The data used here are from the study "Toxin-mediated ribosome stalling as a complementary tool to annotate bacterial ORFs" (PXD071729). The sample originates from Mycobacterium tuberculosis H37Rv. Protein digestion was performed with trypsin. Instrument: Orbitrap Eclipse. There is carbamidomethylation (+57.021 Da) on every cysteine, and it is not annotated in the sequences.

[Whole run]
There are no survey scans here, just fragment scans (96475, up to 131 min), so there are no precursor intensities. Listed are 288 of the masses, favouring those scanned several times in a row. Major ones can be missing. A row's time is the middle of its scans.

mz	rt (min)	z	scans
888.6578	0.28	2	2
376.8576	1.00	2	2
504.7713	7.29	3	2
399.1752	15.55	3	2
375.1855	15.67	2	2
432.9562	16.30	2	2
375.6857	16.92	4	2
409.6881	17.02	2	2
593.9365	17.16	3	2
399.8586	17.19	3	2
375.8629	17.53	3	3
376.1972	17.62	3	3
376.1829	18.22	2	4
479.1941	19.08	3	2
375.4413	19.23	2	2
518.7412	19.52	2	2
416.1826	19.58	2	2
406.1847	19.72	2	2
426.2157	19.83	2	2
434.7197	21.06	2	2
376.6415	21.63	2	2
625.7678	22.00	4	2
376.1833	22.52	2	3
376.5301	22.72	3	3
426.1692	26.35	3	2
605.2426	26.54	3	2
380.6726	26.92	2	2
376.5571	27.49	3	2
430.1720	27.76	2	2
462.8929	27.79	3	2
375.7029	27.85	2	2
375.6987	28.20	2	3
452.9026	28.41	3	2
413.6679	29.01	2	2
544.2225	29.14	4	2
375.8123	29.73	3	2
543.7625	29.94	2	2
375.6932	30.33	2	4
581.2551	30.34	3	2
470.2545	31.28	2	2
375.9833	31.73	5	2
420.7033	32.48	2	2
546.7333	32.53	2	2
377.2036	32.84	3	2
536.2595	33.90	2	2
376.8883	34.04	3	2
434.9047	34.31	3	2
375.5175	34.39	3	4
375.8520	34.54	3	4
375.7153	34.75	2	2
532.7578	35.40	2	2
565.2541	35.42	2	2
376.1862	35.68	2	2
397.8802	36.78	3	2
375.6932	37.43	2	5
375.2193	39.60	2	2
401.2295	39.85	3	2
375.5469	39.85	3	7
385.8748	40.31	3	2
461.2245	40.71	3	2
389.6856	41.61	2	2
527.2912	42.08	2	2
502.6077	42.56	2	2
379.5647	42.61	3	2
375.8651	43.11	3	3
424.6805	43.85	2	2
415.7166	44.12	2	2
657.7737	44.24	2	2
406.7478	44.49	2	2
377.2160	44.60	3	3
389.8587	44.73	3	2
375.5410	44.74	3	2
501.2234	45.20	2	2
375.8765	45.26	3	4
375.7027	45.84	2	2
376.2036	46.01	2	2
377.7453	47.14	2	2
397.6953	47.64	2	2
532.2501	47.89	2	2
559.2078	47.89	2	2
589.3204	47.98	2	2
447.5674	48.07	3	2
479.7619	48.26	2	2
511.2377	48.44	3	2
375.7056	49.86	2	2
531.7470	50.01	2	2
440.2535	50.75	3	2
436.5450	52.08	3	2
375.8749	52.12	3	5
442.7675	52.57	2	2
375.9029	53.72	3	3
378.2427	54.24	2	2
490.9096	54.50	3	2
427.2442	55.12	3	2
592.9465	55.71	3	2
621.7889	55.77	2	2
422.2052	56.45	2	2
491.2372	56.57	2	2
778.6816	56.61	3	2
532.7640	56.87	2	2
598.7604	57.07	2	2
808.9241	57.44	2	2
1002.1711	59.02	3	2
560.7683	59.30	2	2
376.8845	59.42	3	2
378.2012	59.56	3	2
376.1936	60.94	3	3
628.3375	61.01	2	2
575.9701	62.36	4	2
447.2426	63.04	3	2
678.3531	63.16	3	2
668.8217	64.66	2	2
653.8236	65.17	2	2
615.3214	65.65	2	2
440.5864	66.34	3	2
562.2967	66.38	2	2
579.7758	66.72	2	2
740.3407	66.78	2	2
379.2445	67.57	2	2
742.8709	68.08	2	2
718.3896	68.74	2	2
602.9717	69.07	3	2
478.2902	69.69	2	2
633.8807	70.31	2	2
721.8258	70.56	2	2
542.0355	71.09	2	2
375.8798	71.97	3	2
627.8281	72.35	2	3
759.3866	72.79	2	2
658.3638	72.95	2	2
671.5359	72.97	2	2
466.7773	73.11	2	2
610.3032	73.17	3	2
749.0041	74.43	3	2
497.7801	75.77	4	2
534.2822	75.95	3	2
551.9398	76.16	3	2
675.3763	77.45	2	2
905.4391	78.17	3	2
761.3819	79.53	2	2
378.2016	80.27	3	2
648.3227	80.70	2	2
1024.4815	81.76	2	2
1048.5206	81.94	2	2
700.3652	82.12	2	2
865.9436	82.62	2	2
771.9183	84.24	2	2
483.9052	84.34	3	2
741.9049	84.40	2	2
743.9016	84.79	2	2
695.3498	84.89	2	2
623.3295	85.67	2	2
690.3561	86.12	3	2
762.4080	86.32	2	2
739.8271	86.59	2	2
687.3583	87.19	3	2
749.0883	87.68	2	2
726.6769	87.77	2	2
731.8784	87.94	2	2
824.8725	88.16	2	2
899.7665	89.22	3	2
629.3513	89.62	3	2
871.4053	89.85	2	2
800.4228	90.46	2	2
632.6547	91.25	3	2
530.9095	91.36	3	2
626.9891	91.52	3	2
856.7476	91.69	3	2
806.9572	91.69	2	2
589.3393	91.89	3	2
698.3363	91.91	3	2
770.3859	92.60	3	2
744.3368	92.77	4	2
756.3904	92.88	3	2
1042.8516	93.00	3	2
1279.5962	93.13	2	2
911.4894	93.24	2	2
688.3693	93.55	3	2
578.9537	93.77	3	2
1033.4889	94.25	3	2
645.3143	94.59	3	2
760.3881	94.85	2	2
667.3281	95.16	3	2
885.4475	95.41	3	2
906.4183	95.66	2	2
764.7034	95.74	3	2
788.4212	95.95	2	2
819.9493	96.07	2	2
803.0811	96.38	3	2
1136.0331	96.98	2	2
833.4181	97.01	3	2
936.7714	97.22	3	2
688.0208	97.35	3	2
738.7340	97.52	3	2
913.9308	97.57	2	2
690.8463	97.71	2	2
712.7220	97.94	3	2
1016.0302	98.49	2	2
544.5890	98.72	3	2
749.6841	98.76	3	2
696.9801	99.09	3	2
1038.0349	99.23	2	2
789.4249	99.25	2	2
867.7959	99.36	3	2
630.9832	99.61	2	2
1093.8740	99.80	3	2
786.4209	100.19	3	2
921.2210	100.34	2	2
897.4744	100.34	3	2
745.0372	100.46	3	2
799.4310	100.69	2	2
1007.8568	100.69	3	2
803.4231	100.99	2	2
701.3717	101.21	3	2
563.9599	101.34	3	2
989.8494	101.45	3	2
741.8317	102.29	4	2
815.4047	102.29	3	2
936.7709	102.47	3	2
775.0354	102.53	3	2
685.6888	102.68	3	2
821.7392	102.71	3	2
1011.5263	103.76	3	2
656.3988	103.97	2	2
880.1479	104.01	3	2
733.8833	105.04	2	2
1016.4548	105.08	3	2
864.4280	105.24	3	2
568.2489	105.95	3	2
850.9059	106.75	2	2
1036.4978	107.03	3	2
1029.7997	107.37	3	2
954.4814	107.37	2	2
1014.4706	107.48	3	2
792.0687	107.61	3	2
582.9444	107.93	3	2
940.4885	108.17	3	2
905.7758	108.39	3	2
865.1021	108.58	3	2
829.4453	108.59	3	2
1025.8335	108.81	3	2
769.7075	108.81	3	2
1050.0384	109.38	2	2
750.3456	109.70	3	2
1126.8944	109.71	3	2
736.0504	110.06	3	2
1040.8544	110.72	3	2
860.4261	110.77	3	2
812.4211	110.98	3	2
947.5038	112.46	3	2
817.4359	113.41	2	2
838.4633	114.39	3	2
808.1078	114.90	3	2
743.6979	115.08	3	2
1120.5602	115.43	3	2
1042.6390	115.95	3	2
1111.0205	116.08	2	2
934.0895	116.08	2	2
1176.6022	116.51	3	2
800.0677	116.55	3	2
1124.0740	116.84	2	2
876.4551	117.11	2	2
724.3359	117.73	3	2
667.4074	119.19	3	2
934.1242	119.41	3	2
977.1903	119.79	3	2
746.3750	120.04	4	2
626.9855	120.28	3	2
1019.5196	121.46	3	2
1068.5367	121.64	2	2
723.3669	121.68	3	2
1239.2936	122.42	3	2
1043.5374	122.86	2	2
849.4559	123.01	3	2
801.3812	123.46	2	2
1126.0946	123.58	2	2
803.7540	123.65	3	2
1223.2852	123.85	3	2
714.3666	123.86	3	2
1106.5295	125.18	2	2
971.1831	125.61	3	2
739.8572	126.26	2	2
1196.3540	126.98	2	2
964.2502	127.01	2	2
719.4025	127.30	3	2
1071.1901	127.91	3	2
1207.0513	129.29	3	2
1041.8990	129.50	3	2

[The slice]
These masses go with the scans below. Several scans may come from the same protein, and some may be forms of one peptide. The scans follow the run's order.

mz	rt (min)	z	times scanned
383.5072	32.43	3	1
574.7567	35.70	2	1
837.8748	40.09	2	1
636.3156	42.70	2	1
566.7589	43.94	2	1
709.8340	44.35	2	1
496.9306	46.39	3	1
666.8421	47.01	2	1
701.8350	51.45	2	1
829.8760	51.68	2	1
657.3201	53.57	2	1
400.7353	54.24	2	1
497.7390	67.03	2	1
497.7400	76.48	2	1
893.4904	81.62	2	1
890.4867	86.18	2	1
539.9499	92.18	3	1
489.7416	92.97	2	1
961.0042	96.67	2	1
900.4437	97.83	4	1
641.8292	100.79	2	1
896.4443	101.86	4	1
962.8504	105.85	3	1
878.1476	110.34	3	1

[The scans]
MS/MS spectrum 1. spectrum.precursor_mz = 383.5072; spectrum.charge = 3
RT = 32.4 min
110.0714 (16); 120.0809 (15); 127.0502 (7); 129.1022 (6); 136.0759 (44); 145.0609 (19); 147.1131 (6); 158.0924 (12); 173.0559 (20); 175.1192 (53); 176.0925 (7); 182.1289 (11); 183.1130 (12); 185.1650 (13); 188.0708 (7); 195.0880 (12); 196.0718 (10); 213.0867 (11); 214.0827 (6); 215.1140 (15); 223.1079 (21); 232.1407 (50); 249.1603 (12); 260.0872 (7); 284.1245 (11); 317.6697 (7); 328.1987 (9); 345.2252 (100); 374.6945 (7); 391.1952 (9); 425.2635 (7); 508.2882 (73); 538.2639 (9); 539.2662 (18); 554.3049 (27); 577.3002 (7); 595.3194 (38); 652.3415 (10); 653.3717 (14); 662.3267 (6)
Fragment ions: 110.07 -> H immonium; 120.08 -> F immonium; 129.10 -> y1-H2O; 147.11 -> y1; 183.11 -> y3(2+); 195.09 -> b2; 213.09 -> b4-H2O(2+); 577.30 -> y5
Rank 1: HGM[Oxidation]TEPDAFK
Match confidence: very likely
Source protein: Transcriptional regulatory protein PdtaR (pdtaR, P9WGM3)
Probably co-isolated: DGSYLGR (2+, m/z 384.19): 173.06 -> b2; 175.12 -> y1; 232.14 -> y2; 260.09 -> b3; 345.23 -> y3; 508.29 -> y4; 595.32 -> y5; 652.34 -> y6

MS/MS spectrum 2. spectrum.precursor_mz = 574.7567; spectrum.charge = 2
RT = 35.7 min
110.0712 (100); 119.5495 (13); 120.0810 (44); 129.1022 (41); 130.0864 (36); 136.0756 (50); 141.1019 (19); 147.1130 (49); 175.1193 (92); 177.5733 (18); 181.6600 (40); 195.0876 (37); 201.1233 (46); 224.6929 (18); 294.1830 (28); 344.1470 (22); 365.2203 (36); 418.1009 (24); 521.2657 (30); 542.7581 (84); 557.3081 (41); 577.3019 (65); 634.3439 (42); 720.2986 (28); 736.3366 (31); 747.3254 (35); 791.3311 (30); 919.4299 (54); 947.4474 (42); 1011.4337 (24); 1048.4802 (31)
The same neutral mass as scan 1, in a different charge state, but 3 min later. Shared peaks include scan 1's b2, y1 and y5.
Fragment ions: 110.07 -> H immonium; 120.08 -> F immonium; 129.10 -> y1-H2O; 130.09 -> y1-NH3; 147.11 -> y1; 195.09 -> b2; 294.18 -> y2; 365.22 -> y3; 542.76 -> precursor-CH4SO(2+); 577.30 -> y5; 720.30 -> b7-CH4SO; 791.33 -> b8-CH4SO; 947.45 -> y9-CH4SO; 1011.43 -> y9
Rank 1: HGM[Oxidation]TEPDAFK
Match confidence: near certain
Source protein: Transcriptional regulatory protein PdtaR (pdtaR, P9WGM3)

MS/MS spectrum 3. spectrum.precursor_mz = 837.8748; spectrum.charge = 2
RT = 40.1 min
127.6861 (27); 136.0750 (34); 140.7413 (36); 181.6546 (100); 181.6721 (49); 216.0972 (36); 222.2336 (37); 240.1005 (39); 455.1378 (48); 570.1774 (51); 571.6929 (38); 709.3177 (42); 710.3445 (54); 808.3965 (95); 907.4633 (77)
Fragment ions: 216.10 -> y2-H2O; 709.32 -> b7; 808.40 -> b8; 907.46 -> b9
Rank 1: LHDAASNVVGM[Oxidation]SDQQS
Match confidence: toss-up
Source protein: Antitoxin Rv0909 (Rv0909, P9WJ07), if the peptide is right

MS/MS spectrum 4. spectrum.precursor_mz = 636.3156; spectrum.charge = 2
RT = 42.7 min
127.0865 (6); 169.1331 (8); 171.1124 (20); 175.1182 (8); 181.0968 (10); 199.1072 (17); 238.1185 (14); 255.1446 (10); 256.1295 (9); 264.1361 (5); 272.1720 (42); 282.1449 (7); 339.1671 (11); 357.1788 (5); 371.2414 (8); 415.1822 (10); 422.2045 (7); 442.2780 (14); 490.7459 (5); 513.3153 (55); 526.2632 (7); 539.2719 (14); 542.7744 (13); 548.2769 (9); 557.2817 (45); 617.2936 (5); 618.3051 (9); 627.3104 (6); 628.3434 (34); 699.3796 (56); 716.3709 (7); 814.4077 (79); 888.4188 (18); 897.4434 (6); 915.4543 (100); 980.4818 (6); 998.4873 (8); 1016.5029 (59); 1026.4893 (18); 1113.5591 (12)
Fragment ions: 171.11 -> internal AV; 175.12 -> y1; 181.10 -> internal PT-H2O; 199.11 -> internal PT; 238.12 -> b3-H2O; 255.14 -> y2-NH3; 256.13 -> b3; 272.17 -> y2; 339.17 -> b4-H2O; 357.18 -> b4; 371.24 -> y3; 415.18 -> internal PTTD; 442.28 -> y4; 513.32 -> y5; 548.28 -> y11-H2O(2+); 557.28 -> y11(2+); 627.31 -> precursor-H2O(2+); 628.34 -> y6; 699.38 -> y7; 814.41 -> y8; 897.44 -> y9-H2O; 915.45 -> y9; 998.49 -> y10-H2O; 1016.50 -> y10; 1113.56 -> y11
Rank 1: TGPTTDADAAVPR
Match confidence: near certain
Source protein: Transcriptional regulatory protein PdtaR (pdtaR, P9WGM3)

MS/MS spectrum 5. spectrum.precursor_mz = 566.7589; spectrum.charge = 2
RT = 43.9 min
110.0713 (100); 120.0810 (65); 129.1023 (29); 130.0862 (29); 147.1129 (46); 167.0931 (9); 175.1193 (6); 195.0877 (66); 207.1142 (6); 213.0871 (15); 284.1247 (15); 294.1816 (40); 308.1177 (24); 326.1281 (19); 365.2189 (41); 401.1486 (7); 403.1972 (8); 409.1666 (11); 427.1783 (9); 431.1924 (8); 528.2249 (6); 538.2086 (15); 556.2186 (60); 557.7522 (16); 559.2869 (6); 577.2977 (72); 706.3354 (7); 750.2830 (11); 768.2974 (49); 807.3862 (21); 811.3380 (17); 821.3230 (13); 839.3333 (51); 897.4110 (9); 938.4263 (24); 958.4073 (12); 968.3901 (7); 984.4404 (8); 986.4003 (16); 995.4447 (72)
Relative to scan 2, the neutral mass is about 16.00 Da lighter. Shared peaks include that scan's b2, y1, y2, y3 and y5. Moved by the same mass: scan 2's y9 to 995.44.
Fragment ions: 110.07 -> H immonium; 120.08 -> F immonium; 129.10 -> y1-H2O; 130.09 -> y1-NH3; 147.11 -> y1; 167.09 -> a2; 195.09 -> b2; 213.09 -> internal PD; 284.12 -> internal PDA; 294.18 -> y2; 308.12 -> b3-H2O; 326.13 -> b3; 365.22 -> y3; 409.17 -> b4-H2O; 427.18 -> b4; 431.19 -> internal PDAF; 528.22 -> a5; 538.21 -> b5-H2O; 556.22 -> b5; 557.75 -> precursor-H2O(2+); 559.29 -> y5-H2O; 577.30 -> y5; 706.34 -> y6; 750.28 -> b7-H2O; 768.30 -> b7; 807.39 -> y7; 811.34 -> a8; 821.32 -> b8-H2O; 839.33 -> b8; 938.43 -> y8; 958.41 -> a9; 968.39 -> b9-H2O; 986.40 -> b9; 995.44 -> y9
Rank 1: HGMTEPDAFK
Match confidence: near certain
Source protein: Transcriptional regulatory protein PdtaR (pdtaR, P9WGM3)

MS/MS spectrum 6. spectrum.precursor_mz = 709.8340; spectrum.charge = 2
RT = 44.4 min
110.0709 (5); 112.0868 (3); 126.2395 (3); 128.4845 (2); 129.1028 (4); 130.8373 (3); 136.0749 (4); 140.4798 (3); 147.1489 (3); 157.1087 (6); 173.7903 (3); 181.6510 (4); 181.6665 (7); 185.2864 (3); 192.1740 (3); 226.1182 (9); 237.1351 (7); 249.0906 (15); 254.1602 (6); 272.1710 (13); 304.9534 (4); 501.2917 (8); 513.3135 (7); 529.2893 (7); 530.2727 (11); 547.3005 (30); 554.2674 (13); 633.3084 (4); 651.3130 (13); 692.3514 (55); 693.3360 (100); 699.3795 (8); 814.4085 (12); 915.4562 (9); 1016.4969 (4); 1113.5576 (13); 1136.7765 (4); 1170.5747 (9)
Against scan 4, this peptide measures about 147.04 Da heavier. Recurring here: that scan's y2, y5, y7, y8, y9, y10 and y11.
Fragment ions: 112.09 -> R-NH3 immonium; 157.11 -> y1-H2O; 249.09 -> b2; 254.16 -> y2-H2O; 272.17 -> y2; 513.31 -> y5; 699.38 -> y7; 814.41 -> y8; 915.46 -> y9; 1016.50 -> y10; 1113.56 -> y11; 1170.57 -> y12
Rank 1: M[Oxidation]TGPTTDADAAVPR
Match confidence: near certain
Source protein: Transcriptional regulatory protein PdtaR (pdtaR, P9WGM3)

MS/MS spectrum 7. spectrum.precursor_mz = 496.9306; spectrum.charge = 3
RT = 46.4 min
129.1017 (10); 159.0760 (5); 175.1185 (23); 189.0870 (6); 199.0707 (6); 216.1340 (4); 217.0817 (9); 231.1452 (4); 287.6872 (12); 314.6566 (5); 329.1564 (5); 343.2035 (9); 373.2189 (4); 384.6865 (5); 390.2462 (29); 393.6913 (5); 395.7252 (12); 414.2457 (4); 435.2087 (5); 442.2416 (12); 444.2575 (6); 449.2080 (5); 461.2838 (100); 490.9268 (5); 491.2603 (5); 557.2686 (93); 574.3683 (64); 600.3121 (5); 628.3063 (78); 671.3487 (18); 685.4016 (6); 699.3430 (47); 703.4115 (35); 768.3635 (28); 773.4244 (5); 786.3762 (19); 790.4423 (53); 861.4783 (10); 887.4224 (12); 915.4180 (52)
Fragment ions: 159.08 -> internal AS; 175.12 -> y1; 189.09 -> internal SE-CO; 199.07 -> internal SE-H2O; 216.13 -> internal SK; 217.08 -> internal SE; 231.15 -> y4(2+); 287.69 -> y5(2+); 314.66 -> b6(2+); 329.16 -> b3; 343.20 -> y6-H2O(2+); 373.22 -> y3-NH3; 384.69 -> b8-H2O(2+); 390.25 -> y3; 393.69 -> b8(2+); 395.73 -> y7(2+); 414.25 -> a4; 442.24 -> b4; 444.26 -> y4-NH3; 449.21 -> b9-H2O(2+); 461.28 -> y4; 490.93 -> precursor-H2O(3+); 491.26 -> precursor-NH3(3+); 557.27 -> b5; 574.37 -> y5; 600.31 -> a6; 628.31 -> b6; 671.35 -> a7; 685.40 -> y6-H2O; 699.34 -> b7; 703.41 -> y6; 768.36 -> b8-H2O; 786.38 -> b8; 790.44 -> y7; 861.48 -> y8; 887.42 -> a9; 915.42 -> b9
Rank 1: RDGIDAASEIASKR
Match confidence: near certain
Source protein: Transcriptional regulatory protein PdtaR (pdtaR, P9WGM3)

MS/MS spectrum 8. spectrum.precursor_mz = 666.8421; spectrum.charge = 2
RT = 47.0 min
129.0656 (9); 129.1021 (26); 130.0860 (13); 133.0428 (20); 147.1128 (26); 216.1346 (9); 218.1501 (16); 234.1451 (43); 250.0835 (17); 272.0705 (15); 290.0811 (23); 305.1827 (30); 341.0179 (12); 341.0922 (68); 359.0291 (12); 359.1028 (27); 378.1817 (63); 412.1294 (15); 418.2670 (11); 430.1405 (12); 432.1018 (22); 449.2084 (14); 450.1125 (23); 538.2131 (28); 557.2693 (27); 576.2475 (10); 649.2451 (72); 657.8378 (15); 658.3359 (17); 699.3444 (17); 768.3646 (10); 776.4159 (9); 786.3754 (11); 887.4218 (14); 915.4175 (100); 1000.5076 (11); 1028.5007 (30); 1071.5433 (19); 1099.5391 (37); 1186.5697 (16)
Compared with scan 7, this peptide measures about 156.10 Da lighter. Shared peaks include scan 7's b5, b7, b8 and b9. Moved by the same mass: that scan's y3 to 234.15 (y2 here), y4 to 305.18 (y3 here), y5 to 418.27 (y4 here).
Fragment ions: 129.10 -> y1-H2O; 130.09 -> y1-NH3; 147.11 -> y1; 216.13 -> y2-H2O; 234.15 -> y2; 305.18 -> y3; 418.27 -> y4; 449.21 -> b9-H2O(2+); 557.27 -> b5; 657.84 -> precursor-H2O(2+); 658.34 -> precursor-H2O(2+) isotope; 699.34 -> b7; 768.36 -> b8-H2O; 776.42 -> y8; 786.38 -> b8; 887.42 -> a9; 915.42 -> b9; 1000.51 -> a10; 1028.50 -> b10; 1071.54 -> a11; 1099.54 -> b11; 1186.57 -> b12
Rank 1: RDGIDAASEIASK
Match confidence: near certain
Source protein: Transcriptional regulatory protein PdtaR (pdtaR, P9WGM3)

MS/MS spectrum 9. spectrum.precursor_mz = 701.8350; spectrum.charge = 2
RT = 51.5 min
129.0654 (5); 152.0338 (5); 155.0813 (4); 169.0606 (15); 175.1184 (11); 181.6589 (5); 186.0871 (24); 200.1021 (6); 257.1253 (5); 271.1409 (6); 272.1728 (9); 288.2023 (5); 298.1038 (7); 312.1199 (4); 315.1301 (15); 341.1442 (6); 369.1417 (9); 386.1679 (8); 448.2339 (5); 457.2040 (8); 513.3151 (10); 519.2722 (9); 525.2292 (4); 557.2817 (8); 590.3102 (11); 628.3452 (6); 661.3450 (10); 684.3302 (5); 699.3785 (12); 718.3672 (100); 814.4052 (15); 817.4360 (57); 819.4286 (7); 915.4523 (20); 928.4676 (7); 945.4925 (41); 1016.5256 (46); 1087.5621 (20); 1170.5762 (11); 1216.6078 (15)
Against scan 6, the neutral mass is about 16.00 Da lighter. Shared peaks include scan 6's y2, y5, y7, y8, y9 and y12.
Fragment ions: 175.12 -> y1; 272.17 -> y2; 513.32 -> y5; 557.28 -> y11(2+); 628.35 -> y6; 699.38 -> y7; 814.41 -> y8; 915.45 -> y9; 1170.58 -> y12
Rank 1: MTGPTTDADAAVPR
Match confidence: near certain
Source protein: Transcriptional regulatory protein PdtaR (pdtaR, P9WGM3)
Probably co-isolated: GQEAAQVGAAACLR (2+, m/z 701.35): 186.09 -> b2; 288.20 -> y2; 315.13 -> b3; 386.17 -> b4; 448.23 -> y3; 457.20 -> b5; 519.27 -> y4; 590.31 -> y5; 661.35 -> y6; 684.33 -> b7; 718.37 -> y7; 817.44 -> y8; 945.49 -> y9; 1016.53 -> y10; 1087.56 -> y11; 1216.61 -> y12

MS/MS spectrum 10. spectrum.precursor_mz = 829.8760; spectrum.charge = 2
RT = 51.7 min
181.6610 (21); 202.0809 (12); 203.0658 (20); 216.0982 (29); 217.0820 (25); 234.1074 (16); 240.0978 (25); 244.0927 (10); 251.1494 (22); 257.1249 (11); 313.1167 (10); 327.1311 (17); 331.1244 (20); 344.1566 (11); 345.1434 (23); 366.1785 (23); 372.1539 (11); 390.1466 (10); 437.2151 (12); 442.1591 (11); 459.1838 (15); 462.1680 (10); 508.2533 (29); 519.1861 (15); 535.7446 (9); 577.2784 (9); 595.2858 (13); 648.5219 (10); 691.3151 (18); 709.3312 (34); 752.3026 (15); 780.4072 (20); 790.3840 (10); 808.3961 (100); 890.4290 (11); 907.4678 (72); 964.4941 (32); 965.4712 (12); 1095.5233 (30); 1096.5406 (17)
Fragment ions: 202.08 -> internal SN; 203.07 -> internal SD; 216.10 -> y2-H2O; 217.08 -> y2-NH3; 234.11 -> y2; 244.09 -> internal DQ; 251.15 -> b2; 257.12 -> internal QQ; 313.12 -> internal SDQ-H2O; 331.12 -> internal SDQ; 344.16 -> y3-H2O; 345.14 -> y3-NH3; 366.18 -> b3; 372.15 -> internal DQQ; 437.22 -> b4; 459.18 -> y4-H2O; 462.17 -> internal MSDQ; 508.25 -> b5; 577.28 -> b6-H2O; 595.29 -> b6; 691.32 -> b7-H2O; 709.33 -> b7; 752.30 -> y7; 780.41 -> a8; 790.38 -> b8-H2O; 808.40 -> b8; 890.43 -> b9-NH3; 907.47 -> b9; 964.49 -> b10; 1095.52 -> b11
Rank 1: LHDAASNVVGMSDQQS
Match confidence: near certain
Source protein: Antitoxin Rv0909 (Rv0909, P9WJ07)

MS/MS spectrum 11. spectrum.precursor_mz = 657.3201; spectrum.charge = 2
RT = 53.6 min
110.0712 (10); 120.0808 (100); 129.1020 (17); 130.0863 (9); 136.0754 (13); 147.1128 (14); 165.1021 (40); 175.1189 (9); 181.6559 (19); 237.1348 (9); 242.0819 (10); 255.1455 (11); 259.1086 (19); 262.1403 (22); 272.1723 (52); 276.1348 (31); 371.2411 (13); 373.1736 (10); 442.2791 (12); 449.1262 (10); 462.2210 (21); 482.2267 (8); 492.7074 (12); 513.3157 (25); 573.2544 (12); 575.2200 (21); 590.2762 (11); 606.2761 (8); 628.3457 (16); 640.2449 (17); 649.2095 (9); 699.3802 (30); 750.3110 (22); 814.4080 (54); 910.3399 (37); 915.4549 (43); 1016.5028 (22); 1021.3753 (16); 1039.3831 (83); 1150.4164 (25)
Against scan 4, the neutral mass is about 42.01 Da heavier. The peaks in common include that scan's y3, y4, y5, y6, y7, y8, y9 and y10.
Fragment ions: 175.12 -> y1; 255.15 -> y2-NH3; 272.17 -> y2; 371.24 -> y3; 442.28 -> y4; 482.23 -> b5-H2O; 513.32 -> y5; 628.35 -> y6; 699.38 -> y7; 814.41 -> y8; 915.45 -> y9; 1016.50 -> y10
Rank 1: [Acetyl]-TGPTTDADAAVPR
Match confidence: near certain
Source protein: Transcriptional regulatory protein PdtaR (pdtaR, P9WGM3)

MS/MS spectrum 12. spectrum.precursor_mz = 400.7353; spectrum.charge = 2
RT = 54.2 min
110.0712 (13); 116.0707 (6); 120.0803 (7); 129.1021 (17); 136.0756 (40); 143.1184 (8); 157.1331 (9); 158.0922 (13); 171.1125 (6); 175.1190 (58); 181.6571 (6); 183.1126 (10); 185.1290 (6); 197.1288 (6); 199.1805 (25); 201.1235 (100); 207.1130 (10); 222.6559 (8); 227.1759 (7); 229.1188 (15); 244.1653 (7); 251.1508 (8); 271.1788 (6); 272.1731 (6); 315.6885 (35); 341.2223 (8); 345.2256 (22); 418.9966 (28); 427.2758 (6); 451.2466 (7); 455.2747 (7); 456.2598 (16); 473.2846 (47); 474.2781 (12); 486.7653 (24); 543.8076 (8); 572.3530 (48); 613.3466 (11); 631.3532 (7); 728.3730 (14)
Fragment ions: 143.12 -> internal GI-CO; 158.09 -> y1-NH3; 171.11 -> internal GI; 175.12 -> y1; 201.12 -> a2; 229.12 -> b2; 271.18 -> y2-NH3; 345.23 -> y3; 455.27 -> y4-H2O; 456.26 -> y4-NH3; 473.28 -> y4; 572.35 -> y5
Rank 1: DLVQGIR
Match confidence: very likely
Source protein: SL1278 acyltransferase Chp1 (chp1, O07801)

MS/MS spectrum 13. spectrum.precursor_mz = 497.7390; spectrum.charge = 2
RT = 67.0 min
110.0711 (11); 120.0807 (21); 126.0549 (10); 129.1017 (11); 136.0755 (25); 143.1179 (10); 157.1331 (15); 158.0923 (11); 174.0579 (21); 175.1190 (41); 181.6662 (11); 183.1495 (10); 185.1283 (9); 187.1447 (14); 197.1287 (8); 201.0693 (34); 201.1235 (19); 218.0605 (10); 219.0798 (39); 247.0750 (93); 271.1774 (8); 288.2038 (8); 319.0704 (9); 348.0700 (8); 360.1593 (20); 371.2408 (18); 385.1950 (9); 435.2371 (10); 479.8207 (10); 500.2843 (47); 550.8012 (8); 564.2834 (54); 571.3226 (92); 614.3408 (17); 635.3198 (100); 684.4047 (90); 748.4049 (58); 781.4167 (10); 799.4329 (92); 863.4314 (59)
Fragment ions: 157.13 -> internal LA-CO; 158.09 -> y1-NH3; 175.12 -> y1; 185.13 -> internal LA; 219.08 -> a2; 247.08 -> b2; 271.18 -> y2-NH3; 288.20 -> y2; 360.16 -> b3; 371.24 -> y3-CH4SO; 435.24 -> y3; 500.28 -> y4-CH4SO; 564.28 -> y4; 571.32 -> y5-CH4SO; 635.32 -> y5; 684.40 -> y6-CH4SO; 748.40 -> y6; 799.43 -> y7-CH4SO; 863.43 -> y7
Rank 1: MDLAEM[Oxidation]LR
Match confidence: near certain
Source protein: Transcriptional regulatory protein PdtaR (pdtaR, P9WGM3)

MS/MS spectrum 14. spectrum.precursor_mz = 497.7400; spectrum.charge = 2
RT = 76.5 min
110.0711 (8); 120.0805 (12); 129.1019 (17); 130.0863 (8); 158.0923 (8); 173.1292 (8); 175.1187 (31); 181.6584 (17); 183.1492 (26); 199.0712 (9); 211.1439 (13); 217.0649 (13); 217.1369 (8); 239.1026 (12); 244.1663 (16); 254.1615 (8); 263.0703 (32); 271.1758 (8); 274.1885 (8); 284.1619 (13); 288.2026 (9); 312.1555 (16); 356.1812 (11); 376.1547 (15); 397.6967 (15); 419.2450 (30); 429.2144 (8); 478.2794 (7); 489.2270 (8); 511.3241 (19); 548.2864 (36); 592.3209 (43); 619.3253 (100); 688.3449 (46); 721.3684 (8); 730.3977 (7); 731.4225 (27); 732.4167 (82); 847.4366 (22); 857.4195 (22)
Fragment ions: 158.09 -> y1-NH3; 175.12 -> y1; 199.07 -> b2-CH4SO; 263.07 -> b2; 271.18 -> y2-NH3; 288.20 -> y2; 312.16 -> b3-CH4SO; 376.15 -> b3; 419.25 -> y3; 489.23 -> precursor-NH3(2+); 548.29 -> y4; 619.33 -> y5; 847.44 -> y7
Rank 1: M[Oxidation]DLAEMLR
Match confidence: near certain
Source protein: Transcriptional regulatory protein PdtaR (pdtaR, P9WGM3)

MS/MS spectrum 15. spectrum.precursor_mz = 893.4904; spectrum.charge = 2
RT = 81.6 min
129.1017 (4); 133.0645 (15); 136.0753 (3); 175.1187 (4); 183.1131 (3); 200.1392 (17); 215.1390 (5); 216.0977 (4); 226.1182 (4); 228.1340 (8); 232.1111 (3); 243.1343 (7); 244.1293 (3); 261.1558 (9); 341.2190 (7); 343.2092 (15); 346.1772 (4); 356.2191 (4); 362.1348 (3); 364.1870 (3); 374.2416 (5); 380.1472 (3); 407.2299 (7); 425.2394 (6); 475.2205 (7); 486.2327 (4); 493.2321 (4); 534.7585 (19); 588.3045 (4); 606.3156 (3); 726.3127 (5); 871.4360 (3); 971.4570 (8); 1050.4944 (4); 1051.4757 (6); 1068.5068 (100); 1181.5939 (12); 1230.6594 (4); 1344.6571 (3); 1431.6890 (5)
Fragment ions: 129.10 -> y1-H2O; 200.14 -> a2; 228.13 -> b2; 244.13 -> y2-NH3; 261.16 -> y2; 341.22 -> b3; 374.24 -> y3; 1230.66 -> y11
Rank 1: NLLSQNADKVETVINK
Match confidence: very likely
Source protein: Antitoxin Rv0909 (Rv0909, P9WJ07)
Probably co-isolated: ELLSYLPPNNSTDAPR (2+, m/z 893.95): 175.12 -> y1; 243.13 -> b2; 343.21 -> y3; 356.22 -> b3; 606.32 -> b5; 971.46 -> y9; 1068.51 -> y10; 1181.59 -> y11; 1344.66 -> y12; 1431.69 -> y13

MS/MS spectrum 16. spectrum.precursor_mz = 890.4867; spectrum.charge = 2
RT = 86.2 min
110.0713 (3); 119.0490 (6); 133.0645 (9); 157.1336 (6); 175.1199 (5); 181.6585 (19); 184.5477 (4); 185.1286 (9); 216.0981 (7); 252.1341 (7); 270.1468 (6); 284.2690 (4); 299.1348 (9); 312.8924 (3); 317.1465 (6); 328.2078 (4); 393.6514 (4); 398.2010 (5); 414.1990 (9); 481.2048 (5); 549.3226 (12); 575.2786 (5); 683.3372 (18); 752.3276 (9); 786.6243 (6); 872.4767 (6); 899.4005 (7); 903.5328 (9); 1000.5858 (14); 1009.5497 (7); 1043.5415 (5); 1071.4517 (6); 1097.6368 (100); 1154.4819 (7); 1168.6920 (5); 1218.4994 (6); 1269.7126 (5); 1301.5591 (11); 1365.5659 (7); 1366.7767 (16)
Fragment ions: 157.13 -> a2; 185.13 -> b2; 252.13 -> internal PPG; 270.15 -> internal PTA; 414.20 -> b4; 549.32 -> y10(2+); 683.34 -> b7; 903.53 -> y8; 1000.59 -> y9; 1097.64 -> y10; 1269.71 -> y12; 1366.78 -> y13
Rank 1: LANDPTAPPPGQLTFIK
Match confidence: very likely
Source protein: SL1278 acyltransferase Chp1 (chp1, O07801)

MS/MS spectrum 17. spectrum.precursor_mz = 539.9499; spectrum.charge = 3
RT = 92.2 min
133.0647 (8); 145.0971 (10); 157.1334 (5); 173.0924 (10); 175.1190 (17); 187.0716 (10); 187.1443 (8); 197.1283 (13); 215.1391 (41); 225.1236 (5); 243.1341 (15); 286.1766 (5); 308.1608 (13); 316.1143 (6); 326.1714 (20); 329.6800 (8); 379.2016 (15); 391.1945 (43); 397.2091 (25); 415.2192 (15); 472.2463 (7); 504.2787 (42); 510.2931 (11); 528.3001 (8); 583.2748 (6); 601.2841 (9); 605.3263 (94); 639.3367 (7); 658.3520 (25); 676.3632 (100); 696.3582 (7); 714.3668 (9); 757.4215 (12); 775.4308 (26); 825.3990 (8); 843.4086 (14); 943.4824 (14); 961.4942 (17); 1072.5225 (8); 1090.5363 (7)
Fragment ions: 145.10 -> internal TA-CO; 173.09 -> internal TA; 175.12 -> y1; 187.07 -> internal EG; 215.14 -> a2; 225.12 -> b2-H2O; 243.13 -> b2; 286.18 -> internal ITA; 316.11 -> internal EGE; 326.17 -> b3-H2O; 329.68 -> y6-H2O(2+); 391.19 -> y3; 397.21 -> b4-H2O; 415.22 -> b4; 472.25 -> y9-H2O(2+); 504.28 -> y4; 510.29 -> b5-H2O; 528.30 -> b5; 605.33 -> y5; 639.34 -> b6-H2O; 658.35 -> y6-H2O; 676.36 -> y6; 696.36 -> b7-H2O; 714.37 -> b7; 757.42 -> y7-H2O; 775.43 -> y7; 825.40 -> b8-H2O; 843.41 -> b8; 943.48 -> y9-H2O; 961.49 -> y9; 1072.52 -> y10-H2O; 1090.54 -> y10
Rank 1: EITALEGEVATLSER
Match confidence: near certain
Source protein: Transcriptional regulatory protein PdtaR (pdtaR, P9WGM3)

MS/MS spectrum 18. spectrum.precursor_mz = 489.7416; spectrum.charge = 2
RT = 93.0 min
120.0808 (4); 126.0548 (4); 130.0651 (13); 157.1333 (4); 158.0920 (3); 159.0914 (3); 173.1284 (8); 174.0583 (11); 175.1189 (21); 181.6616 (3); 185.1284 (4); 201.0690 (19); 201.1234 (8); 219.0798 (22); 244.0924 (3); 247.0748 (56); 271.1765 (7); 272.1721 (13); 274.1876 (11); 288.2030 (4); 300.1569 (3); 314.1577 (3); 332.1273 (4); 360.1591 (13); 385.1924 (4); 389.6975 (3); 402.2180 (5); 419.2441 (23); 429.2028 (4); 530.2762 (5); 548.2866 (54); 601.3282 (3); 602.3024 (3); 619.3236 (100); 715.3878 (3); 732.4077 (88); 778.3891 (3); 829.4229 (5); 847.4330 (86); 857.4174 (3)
Against scan 13, this peptide measures about 15.99 Da lighter. Shared peaks include scan 13's b2, b3, y1 and y2. Shifted by that mass: scan 13's y3 to 419.24, y4 to 548.29, y5 to 619.32, y6 to 732.41, y7 to 847.43.
Fragment ions: 157.13 -> internal LA-CO; 158.09 -> y1-NH3; 175.12 -> y1; 185.13 -> internal LA; 219.08 -> a2; 247.07 -> b2; 271.18 -> y2-NH3; 288.20 -> y2; 300.16 -> internal DLA; 332.13 -> internal AEM; 360.16 -> b3; 402.22 -> y3-NH3; 419.24 -> y3; 530.28 -> y4-H2O; 548.29 -> y4; 602.30 -> y5-NH3; 619.32 -> y5; 715.39 -> y6-NH3; 732.41 -> y6; 829.42 -> y7-H2O; 847.43 -> y7
Rank 1: MDLAEMLR
Match confidence: near certain
Source protein: Transcriptional regulatory protein PdtaR (pdtaR, P9WGM3)

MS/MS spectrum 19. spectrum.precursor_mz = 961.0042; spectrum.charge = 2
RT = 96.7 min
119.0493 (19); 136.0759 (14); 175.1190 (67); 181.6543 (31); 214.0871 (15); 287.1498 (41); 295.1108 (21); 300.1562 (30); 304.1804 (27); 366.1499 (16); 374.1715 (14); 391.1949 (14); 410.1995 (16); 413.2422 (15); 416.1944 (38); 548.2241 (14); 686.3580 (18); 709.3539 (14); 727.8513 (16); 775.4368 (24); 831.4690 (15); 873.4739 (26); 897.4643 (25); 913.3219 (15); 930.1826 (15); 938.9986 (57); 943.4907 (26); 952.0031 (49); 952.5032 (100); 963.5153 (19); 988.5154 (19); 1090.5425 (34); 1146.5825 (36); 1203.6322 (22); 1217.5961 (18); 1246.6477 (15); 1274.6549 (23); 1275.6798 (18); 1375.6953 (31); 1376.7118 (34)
Relative to scan 17, the neutral mass is about 303.17 Da heavier. Shared peaks include that scan's y1, y3, y7 and y10. Moved by the same mass: scan 17's b5 to 831.47 (b7 here), b8 to 1146.58 (b10 here).
Fragment ions: 175.12 -> y1; 287.15 -> b2-NH3; 300.16 -> internal LEG; 304.18 -> b2; 374.17 -> y3-NH3; 391.19 -> y3; 416.19 -> b3-NH3; 775.44 -> y7; 831.47 -> b7; 943.49 -> b8-NH3; 952.00 -> precursor-H2O(2+); 952.50 -> precursor-NH3(2+); 1090.54 -> y10; 1146.58 -> b10; 1203.63 -> y11; 1274.65 -> y12; 1375.70 -> y13
Rank 1: FREITALEGEVATLSER
Match confidence: near certain
Source protein: Transcriptional regulatory protein PdtaR (pdtaR, P9WGM3)

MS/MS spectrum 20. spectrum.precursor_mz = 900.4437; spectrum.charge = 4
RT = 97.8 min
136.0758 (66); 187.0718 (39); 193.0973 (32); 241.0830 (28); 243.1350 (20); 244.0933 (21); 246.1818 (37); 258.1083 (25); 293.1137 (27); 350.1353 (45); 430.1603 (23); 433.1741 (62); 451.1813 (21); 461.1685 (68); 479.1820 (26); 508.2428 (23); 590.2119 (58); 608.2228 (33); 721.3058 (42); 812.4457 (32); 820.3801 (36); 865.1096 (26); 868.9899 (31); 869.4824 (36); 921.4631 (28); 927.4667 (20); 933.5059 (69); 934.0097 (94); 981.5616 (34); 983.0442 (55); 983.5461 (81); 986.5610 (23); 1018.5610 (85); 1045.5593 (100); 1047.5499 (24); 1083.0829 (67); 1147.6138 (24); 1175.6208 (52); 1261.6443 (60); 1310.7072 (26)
Fragment ions: 136.08 -> Y immonium; 187.07 -> internal EG; 241.08 -> b2-H2O; 243.14 -> internal EI; 244.09 -> internal AGD; 246.18 -> y2; 258.11 -> internal QE; 293.11 -> internal YE; 350.14 -> internal EGY; 430.16 -> internal DGQE; 451.18 -> a4; 461.17 -> b4-H2O; 479.18 -> b4; 508.24 -> y4; 590.21 -> b5-H2O; 608.22 -> b5; 721.31 -> b6; 812.45 -> y14(2+); 820.38 -> b7; 865.11 -> y24(3+); 868.99 -> y15(2+); 933.51 -> y16(2+); 934.01 -> y16(2+) isotope; 981.56 -> y9-CH4SO; 983.04 -> y17(2+); 983.55 -> y17(2+) isotope; 986.56 -> y18-CH4SO(2+); 1018.56 -> y18(2+); 1045.56 -> y9; 1083.08 -> y19(2+); 1175.62 -> y21(2+); 1261.64 -> y23(2+); 1310.71 -> y11
Rank 1: EEGYEIVGEAGDGQEAVELAELHKPDLVIM[Oxidation]DVK
Match confidence: near certain
Source protein: Transcriptional regulatory protein PdtaR (pdtaR, P9WGM3)

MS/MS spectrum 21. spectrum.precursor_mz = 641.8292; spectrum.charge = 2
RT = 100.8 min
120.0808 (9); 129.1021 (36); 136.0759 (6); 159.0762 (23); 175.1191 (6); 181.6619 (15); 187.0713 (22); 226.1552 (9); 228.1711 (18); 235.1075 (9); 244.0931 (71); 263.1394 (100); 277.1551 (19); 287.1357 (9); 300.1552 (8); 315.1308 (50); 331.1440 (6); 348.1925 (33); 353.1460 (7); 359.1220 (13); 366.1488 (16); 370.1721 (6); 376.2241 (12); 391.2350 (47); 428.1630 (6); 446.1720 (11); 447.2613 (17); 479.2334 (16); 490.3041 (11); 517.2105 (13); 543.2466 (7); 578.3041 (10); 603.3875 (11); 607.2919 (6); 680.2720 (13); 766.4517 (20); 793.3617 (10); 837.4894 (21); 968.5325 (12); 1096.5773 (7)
Fragment ions: 120.08 -> F immonium; 136.08 -> Y immonium; 159.08 -> a2; 187.07 -> b2; 226.16 -> internal KP; 228.17 -> internal VK; 235.11 -> internal AY; 244.09 -> b3; 263.14 -> y2; 277.16 -> internal YL; 287.14 -> a4; 315.13 -> b4; 331.14 -> internal AGAM; 348.19 -> internal AYL; 366.15 -> internal MAY; 376.22 -> internal YLV; 391.24 -> y3; 428.16 -> b5-H2O; 446.17 -> b5; 447.26 -> internal AYLV; 479.23 -> internal MAYL; 490.30 -> y4; 517.21 -> b6; 603.39 -> y5; 680.27 -> b7; 766.45 -> y6; 793.36 -> b8; 837.49 -> y7; 968.53 -> y8
Rank 1: DAGAMAYLVKPF
Match confidence: near certain
Source protein: Transcriptional regulatory protein PdtaR (pdtaR, P9WGM3)

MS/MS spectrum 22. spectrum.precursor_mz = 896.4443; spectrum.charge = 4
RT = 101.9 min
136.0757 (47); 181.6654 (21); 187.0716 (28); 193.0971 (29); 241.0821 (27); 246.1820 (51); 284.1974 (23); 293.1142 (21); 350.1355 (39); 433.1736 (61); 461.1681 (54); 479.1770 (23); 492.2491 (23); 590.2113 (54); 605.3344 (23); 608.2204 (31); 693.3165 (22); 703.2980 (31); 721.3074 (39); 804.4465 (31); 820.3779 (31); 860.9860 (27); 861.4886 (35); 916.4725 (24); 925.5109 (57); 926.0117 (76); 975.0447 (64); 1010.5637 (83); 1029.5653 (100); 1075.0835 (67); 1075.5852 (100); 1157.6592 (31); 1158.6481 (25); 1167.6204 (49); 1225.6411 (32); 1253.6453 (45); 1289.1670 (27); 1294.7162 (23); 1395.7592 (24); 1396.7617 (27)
Compared with scan 20, this peptide measures about 16.00 Da lighter. Recurring here: that scan's b4, b5, b6, b7 and y2. Shifted by that mass, divided by the ion's charge: scan 20's y4 to 492.25, y9 to 1029.57, y11 to 1294.72, y14(2+) to 804.45, y15(2+) to 860.99.
Fragment ions: 136.08 -> Y immonium; 187.07 -> internal EG; 241.08 -> b2-H2O; 246.18 -> y2; 293.11 -> internal YE; 350.14 -> internal EGY; 461.17 -> b4-H2O; 479.18 -> b4; 492.25 -> y4; 590.21 -> b5-H2O; 605.33 -> y5; 608.22 -> b5; 703.30 -> b6-H2O; 721.31 -> b6; 804.45 -> y14(2+); 820.38 -> b7; 860.99 -> y15(2+); 861.49 -> y15(2+) isotope; 925.51 -> y16(2+); 926.01 -> y16(2+) isotope; 975.04 -> y17(2+); 1010.56 -> y18(2+); 1029.57 -> y9; 1075.08 -> y19(2+); 1075.59 -> y19(2+) isotope; 1157.66 -> y10; 1167.62 -> y21(2+); 1253.65 -> y23(2+); 1289.17 -> y24(2+); 1294.72 -> y11
Rank 1: EEGYEIVGEAGDGQEAVELAELHKPDLVIMDVK
Match confidence: near certain
Source protein: Transcriptional regulatory protein PdtaR (pdtaR, P9WGM3)

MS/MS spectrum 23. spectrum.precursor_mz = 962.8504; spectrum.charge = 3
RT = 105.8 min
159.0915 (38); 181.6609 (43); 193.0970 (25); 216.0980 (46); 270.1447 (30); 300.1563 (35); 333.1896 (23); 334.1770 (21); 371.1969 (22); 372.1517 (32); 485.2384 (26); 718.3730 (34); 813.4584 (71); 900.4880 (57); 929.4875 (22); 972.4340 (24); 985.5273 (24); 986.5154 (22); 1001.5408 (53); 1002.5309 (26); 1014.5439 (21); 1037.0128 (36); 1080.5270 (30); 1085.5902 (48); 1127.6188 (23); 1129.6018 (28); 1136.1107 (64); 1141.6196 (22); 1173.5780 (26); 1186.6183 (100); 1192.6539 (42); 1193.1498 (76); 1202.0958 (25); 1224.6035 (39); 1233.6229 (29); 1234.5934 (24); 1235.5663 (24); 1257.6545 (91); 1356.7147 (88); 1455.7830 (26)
Fragment ions: 216.10 -> b2; 333.19 -> y3; 372.15 -> b4-H2O; 485.24 -> b5-H2O; 813.46 -> y8; 900.49 -> y9; 985.53 -> y19(2+); 1001.54 -> y10; 1085.59 -> y21(2+); 1129.60 -> y11; 1136.11 -> y22(2+); 1186.62 -> y12; 1192.65 -> y23(2+); 1193.15 -> y23(2+) isotope; 1257.65 -> y13; 1356.71 -> y14; 1455.78 -> y15
Rank 1: TNSSLLTSILTYHVVAGQTSPANVVGTR
Match confidence: near certain
Source protein: Immunogenic protein MPT70 (mpt70, P9WNF5)

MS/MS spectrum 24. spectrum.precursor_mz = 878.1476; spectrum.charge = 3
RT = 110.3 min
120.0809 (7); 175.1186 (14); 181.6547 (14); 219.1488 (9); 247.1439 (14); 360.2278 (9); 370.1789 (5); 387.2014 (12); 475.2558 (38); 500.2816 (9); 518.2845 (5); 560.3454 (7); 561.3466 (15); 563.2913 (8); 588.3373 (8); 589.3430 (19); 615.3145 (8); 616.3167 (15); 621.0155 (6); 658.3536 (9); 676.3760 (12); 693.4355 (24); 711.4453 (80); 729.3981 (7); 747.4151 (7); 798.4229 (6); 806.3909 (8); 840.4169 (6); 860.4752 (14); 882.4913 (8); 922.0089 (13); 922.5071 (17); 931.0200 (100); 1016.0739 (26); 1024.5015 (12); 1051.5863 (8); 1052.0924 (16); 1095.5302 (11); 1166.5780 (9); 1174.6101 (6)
Fragment ions: 175.12 -> y1; 882.49 -> y17(2+); 922.01 -> y18-H2O(2+); 922.51 -> y18-NH3(2+); 931.02 -> y18(2+); 1016.07 -> y20(2+); 1051.59 -> y21(2+); 1052.09 -> y21(2+) isotope; 1174.61 -> y23(2+)
Rank 1: ALVDMAGLPPQAAGTVDAALRPIIDR isolated at M+1
Match confidence: toss-up
Source protein: SL1278 acyltransferase Chp1 (chp1, O07801), if the peptide is right

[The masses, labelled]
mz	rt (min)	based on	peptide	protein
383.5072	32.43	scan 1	HGM[Oxidation]TEPDAFK	pdtaR
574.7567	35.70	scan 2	HGM[Oxidation]TEPDAFK	pdtaR
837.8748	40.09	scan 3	LHDAASNVVGM[Oxidation]SDQQS (uncertain)	Rv0909, if the peptide is right
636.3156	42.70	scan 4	TGPTTDADAAVPR	pdtaR
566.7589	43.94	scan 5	HGMTEPDAFK	pdtaR
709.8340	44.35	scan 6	M[Oxidation]TGPTTDADAAVPR	pdtaR
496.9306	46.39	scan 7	RDGIDAASEIASKR	pdtaR
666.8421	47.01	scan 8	RDGIDAASEIASK	pdtaR
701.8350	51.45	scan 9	MTGPTTDADAAVPR	pdtaR
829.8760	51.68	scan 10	LHDAASNVVGMSDQQS	Rv0909
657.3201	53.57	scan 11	[Acetyl]-TGPTTDADAAVPR	pdtaR
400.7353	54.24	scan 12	DLVQGIR	chp1
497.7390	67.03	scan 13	MDLAEM[Oxidation]LR	pdtaR
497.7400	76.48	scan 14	M[Oxidation]DLAEMLR	pdtaR
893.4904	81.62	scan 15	NLLSQNADKVETVINK	Rv0909
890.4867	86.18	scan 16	LANDPTAPPPGQLTFIK	chp1
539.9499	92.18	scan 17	EITALEGEVATLSER	pdtaR
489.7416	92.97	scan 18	MDLAEMLR	pdtaR
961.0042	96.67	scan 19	FREITALEGEVATLSER	pdtaR
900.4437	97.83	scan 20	EEGYEIVGEAGDGQEAVELAELHKPDLVIM[Oxidation]DVK	pdtaR
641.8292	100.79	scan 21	DAGAMAYLVKPF	pdtaR
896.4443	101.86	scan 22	EEGYEIVGEAGDGQEAVELAELHKPDLVIMDVK	pdtaR
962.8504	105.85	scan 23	TNSSLLTSILTYHVVAGQTSPANVVGTR	mpt70
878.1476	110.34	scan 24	ALVDMAGLPPQAAGTVDAALRPIIDR isolated at M+1 (uncertain)	chp1, if the peptide is right

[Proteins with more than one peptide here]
- Scans 1, 2, 4, 5, 6, 7, 8, 9, 11, 13, 14, 17, 18, 19, 20, 21 and 22: 10 peptides of Transcriptional regulatory protein PdtaR (pdtaR, P9WGM3). These scans cover residues 1-14, 27-67, 71-84, 105-116, 132-148 and 166-175 of its 205 residues.
- Scans 10 and 15: 2 peptides of Antitoxin Rv0909 (Rv0909, P9WJ07). These scans cover residues 9-24 and 44-59 of its 59 residues. Scan 3 may belong here too.
- Scans 12 and 16: 2 peptides of SL1278 acyltransferase Chp1 (chp1, O07801). These scans cover residues 169-185 and 336-342 of its 404 residues. Scan 24 may belong here too.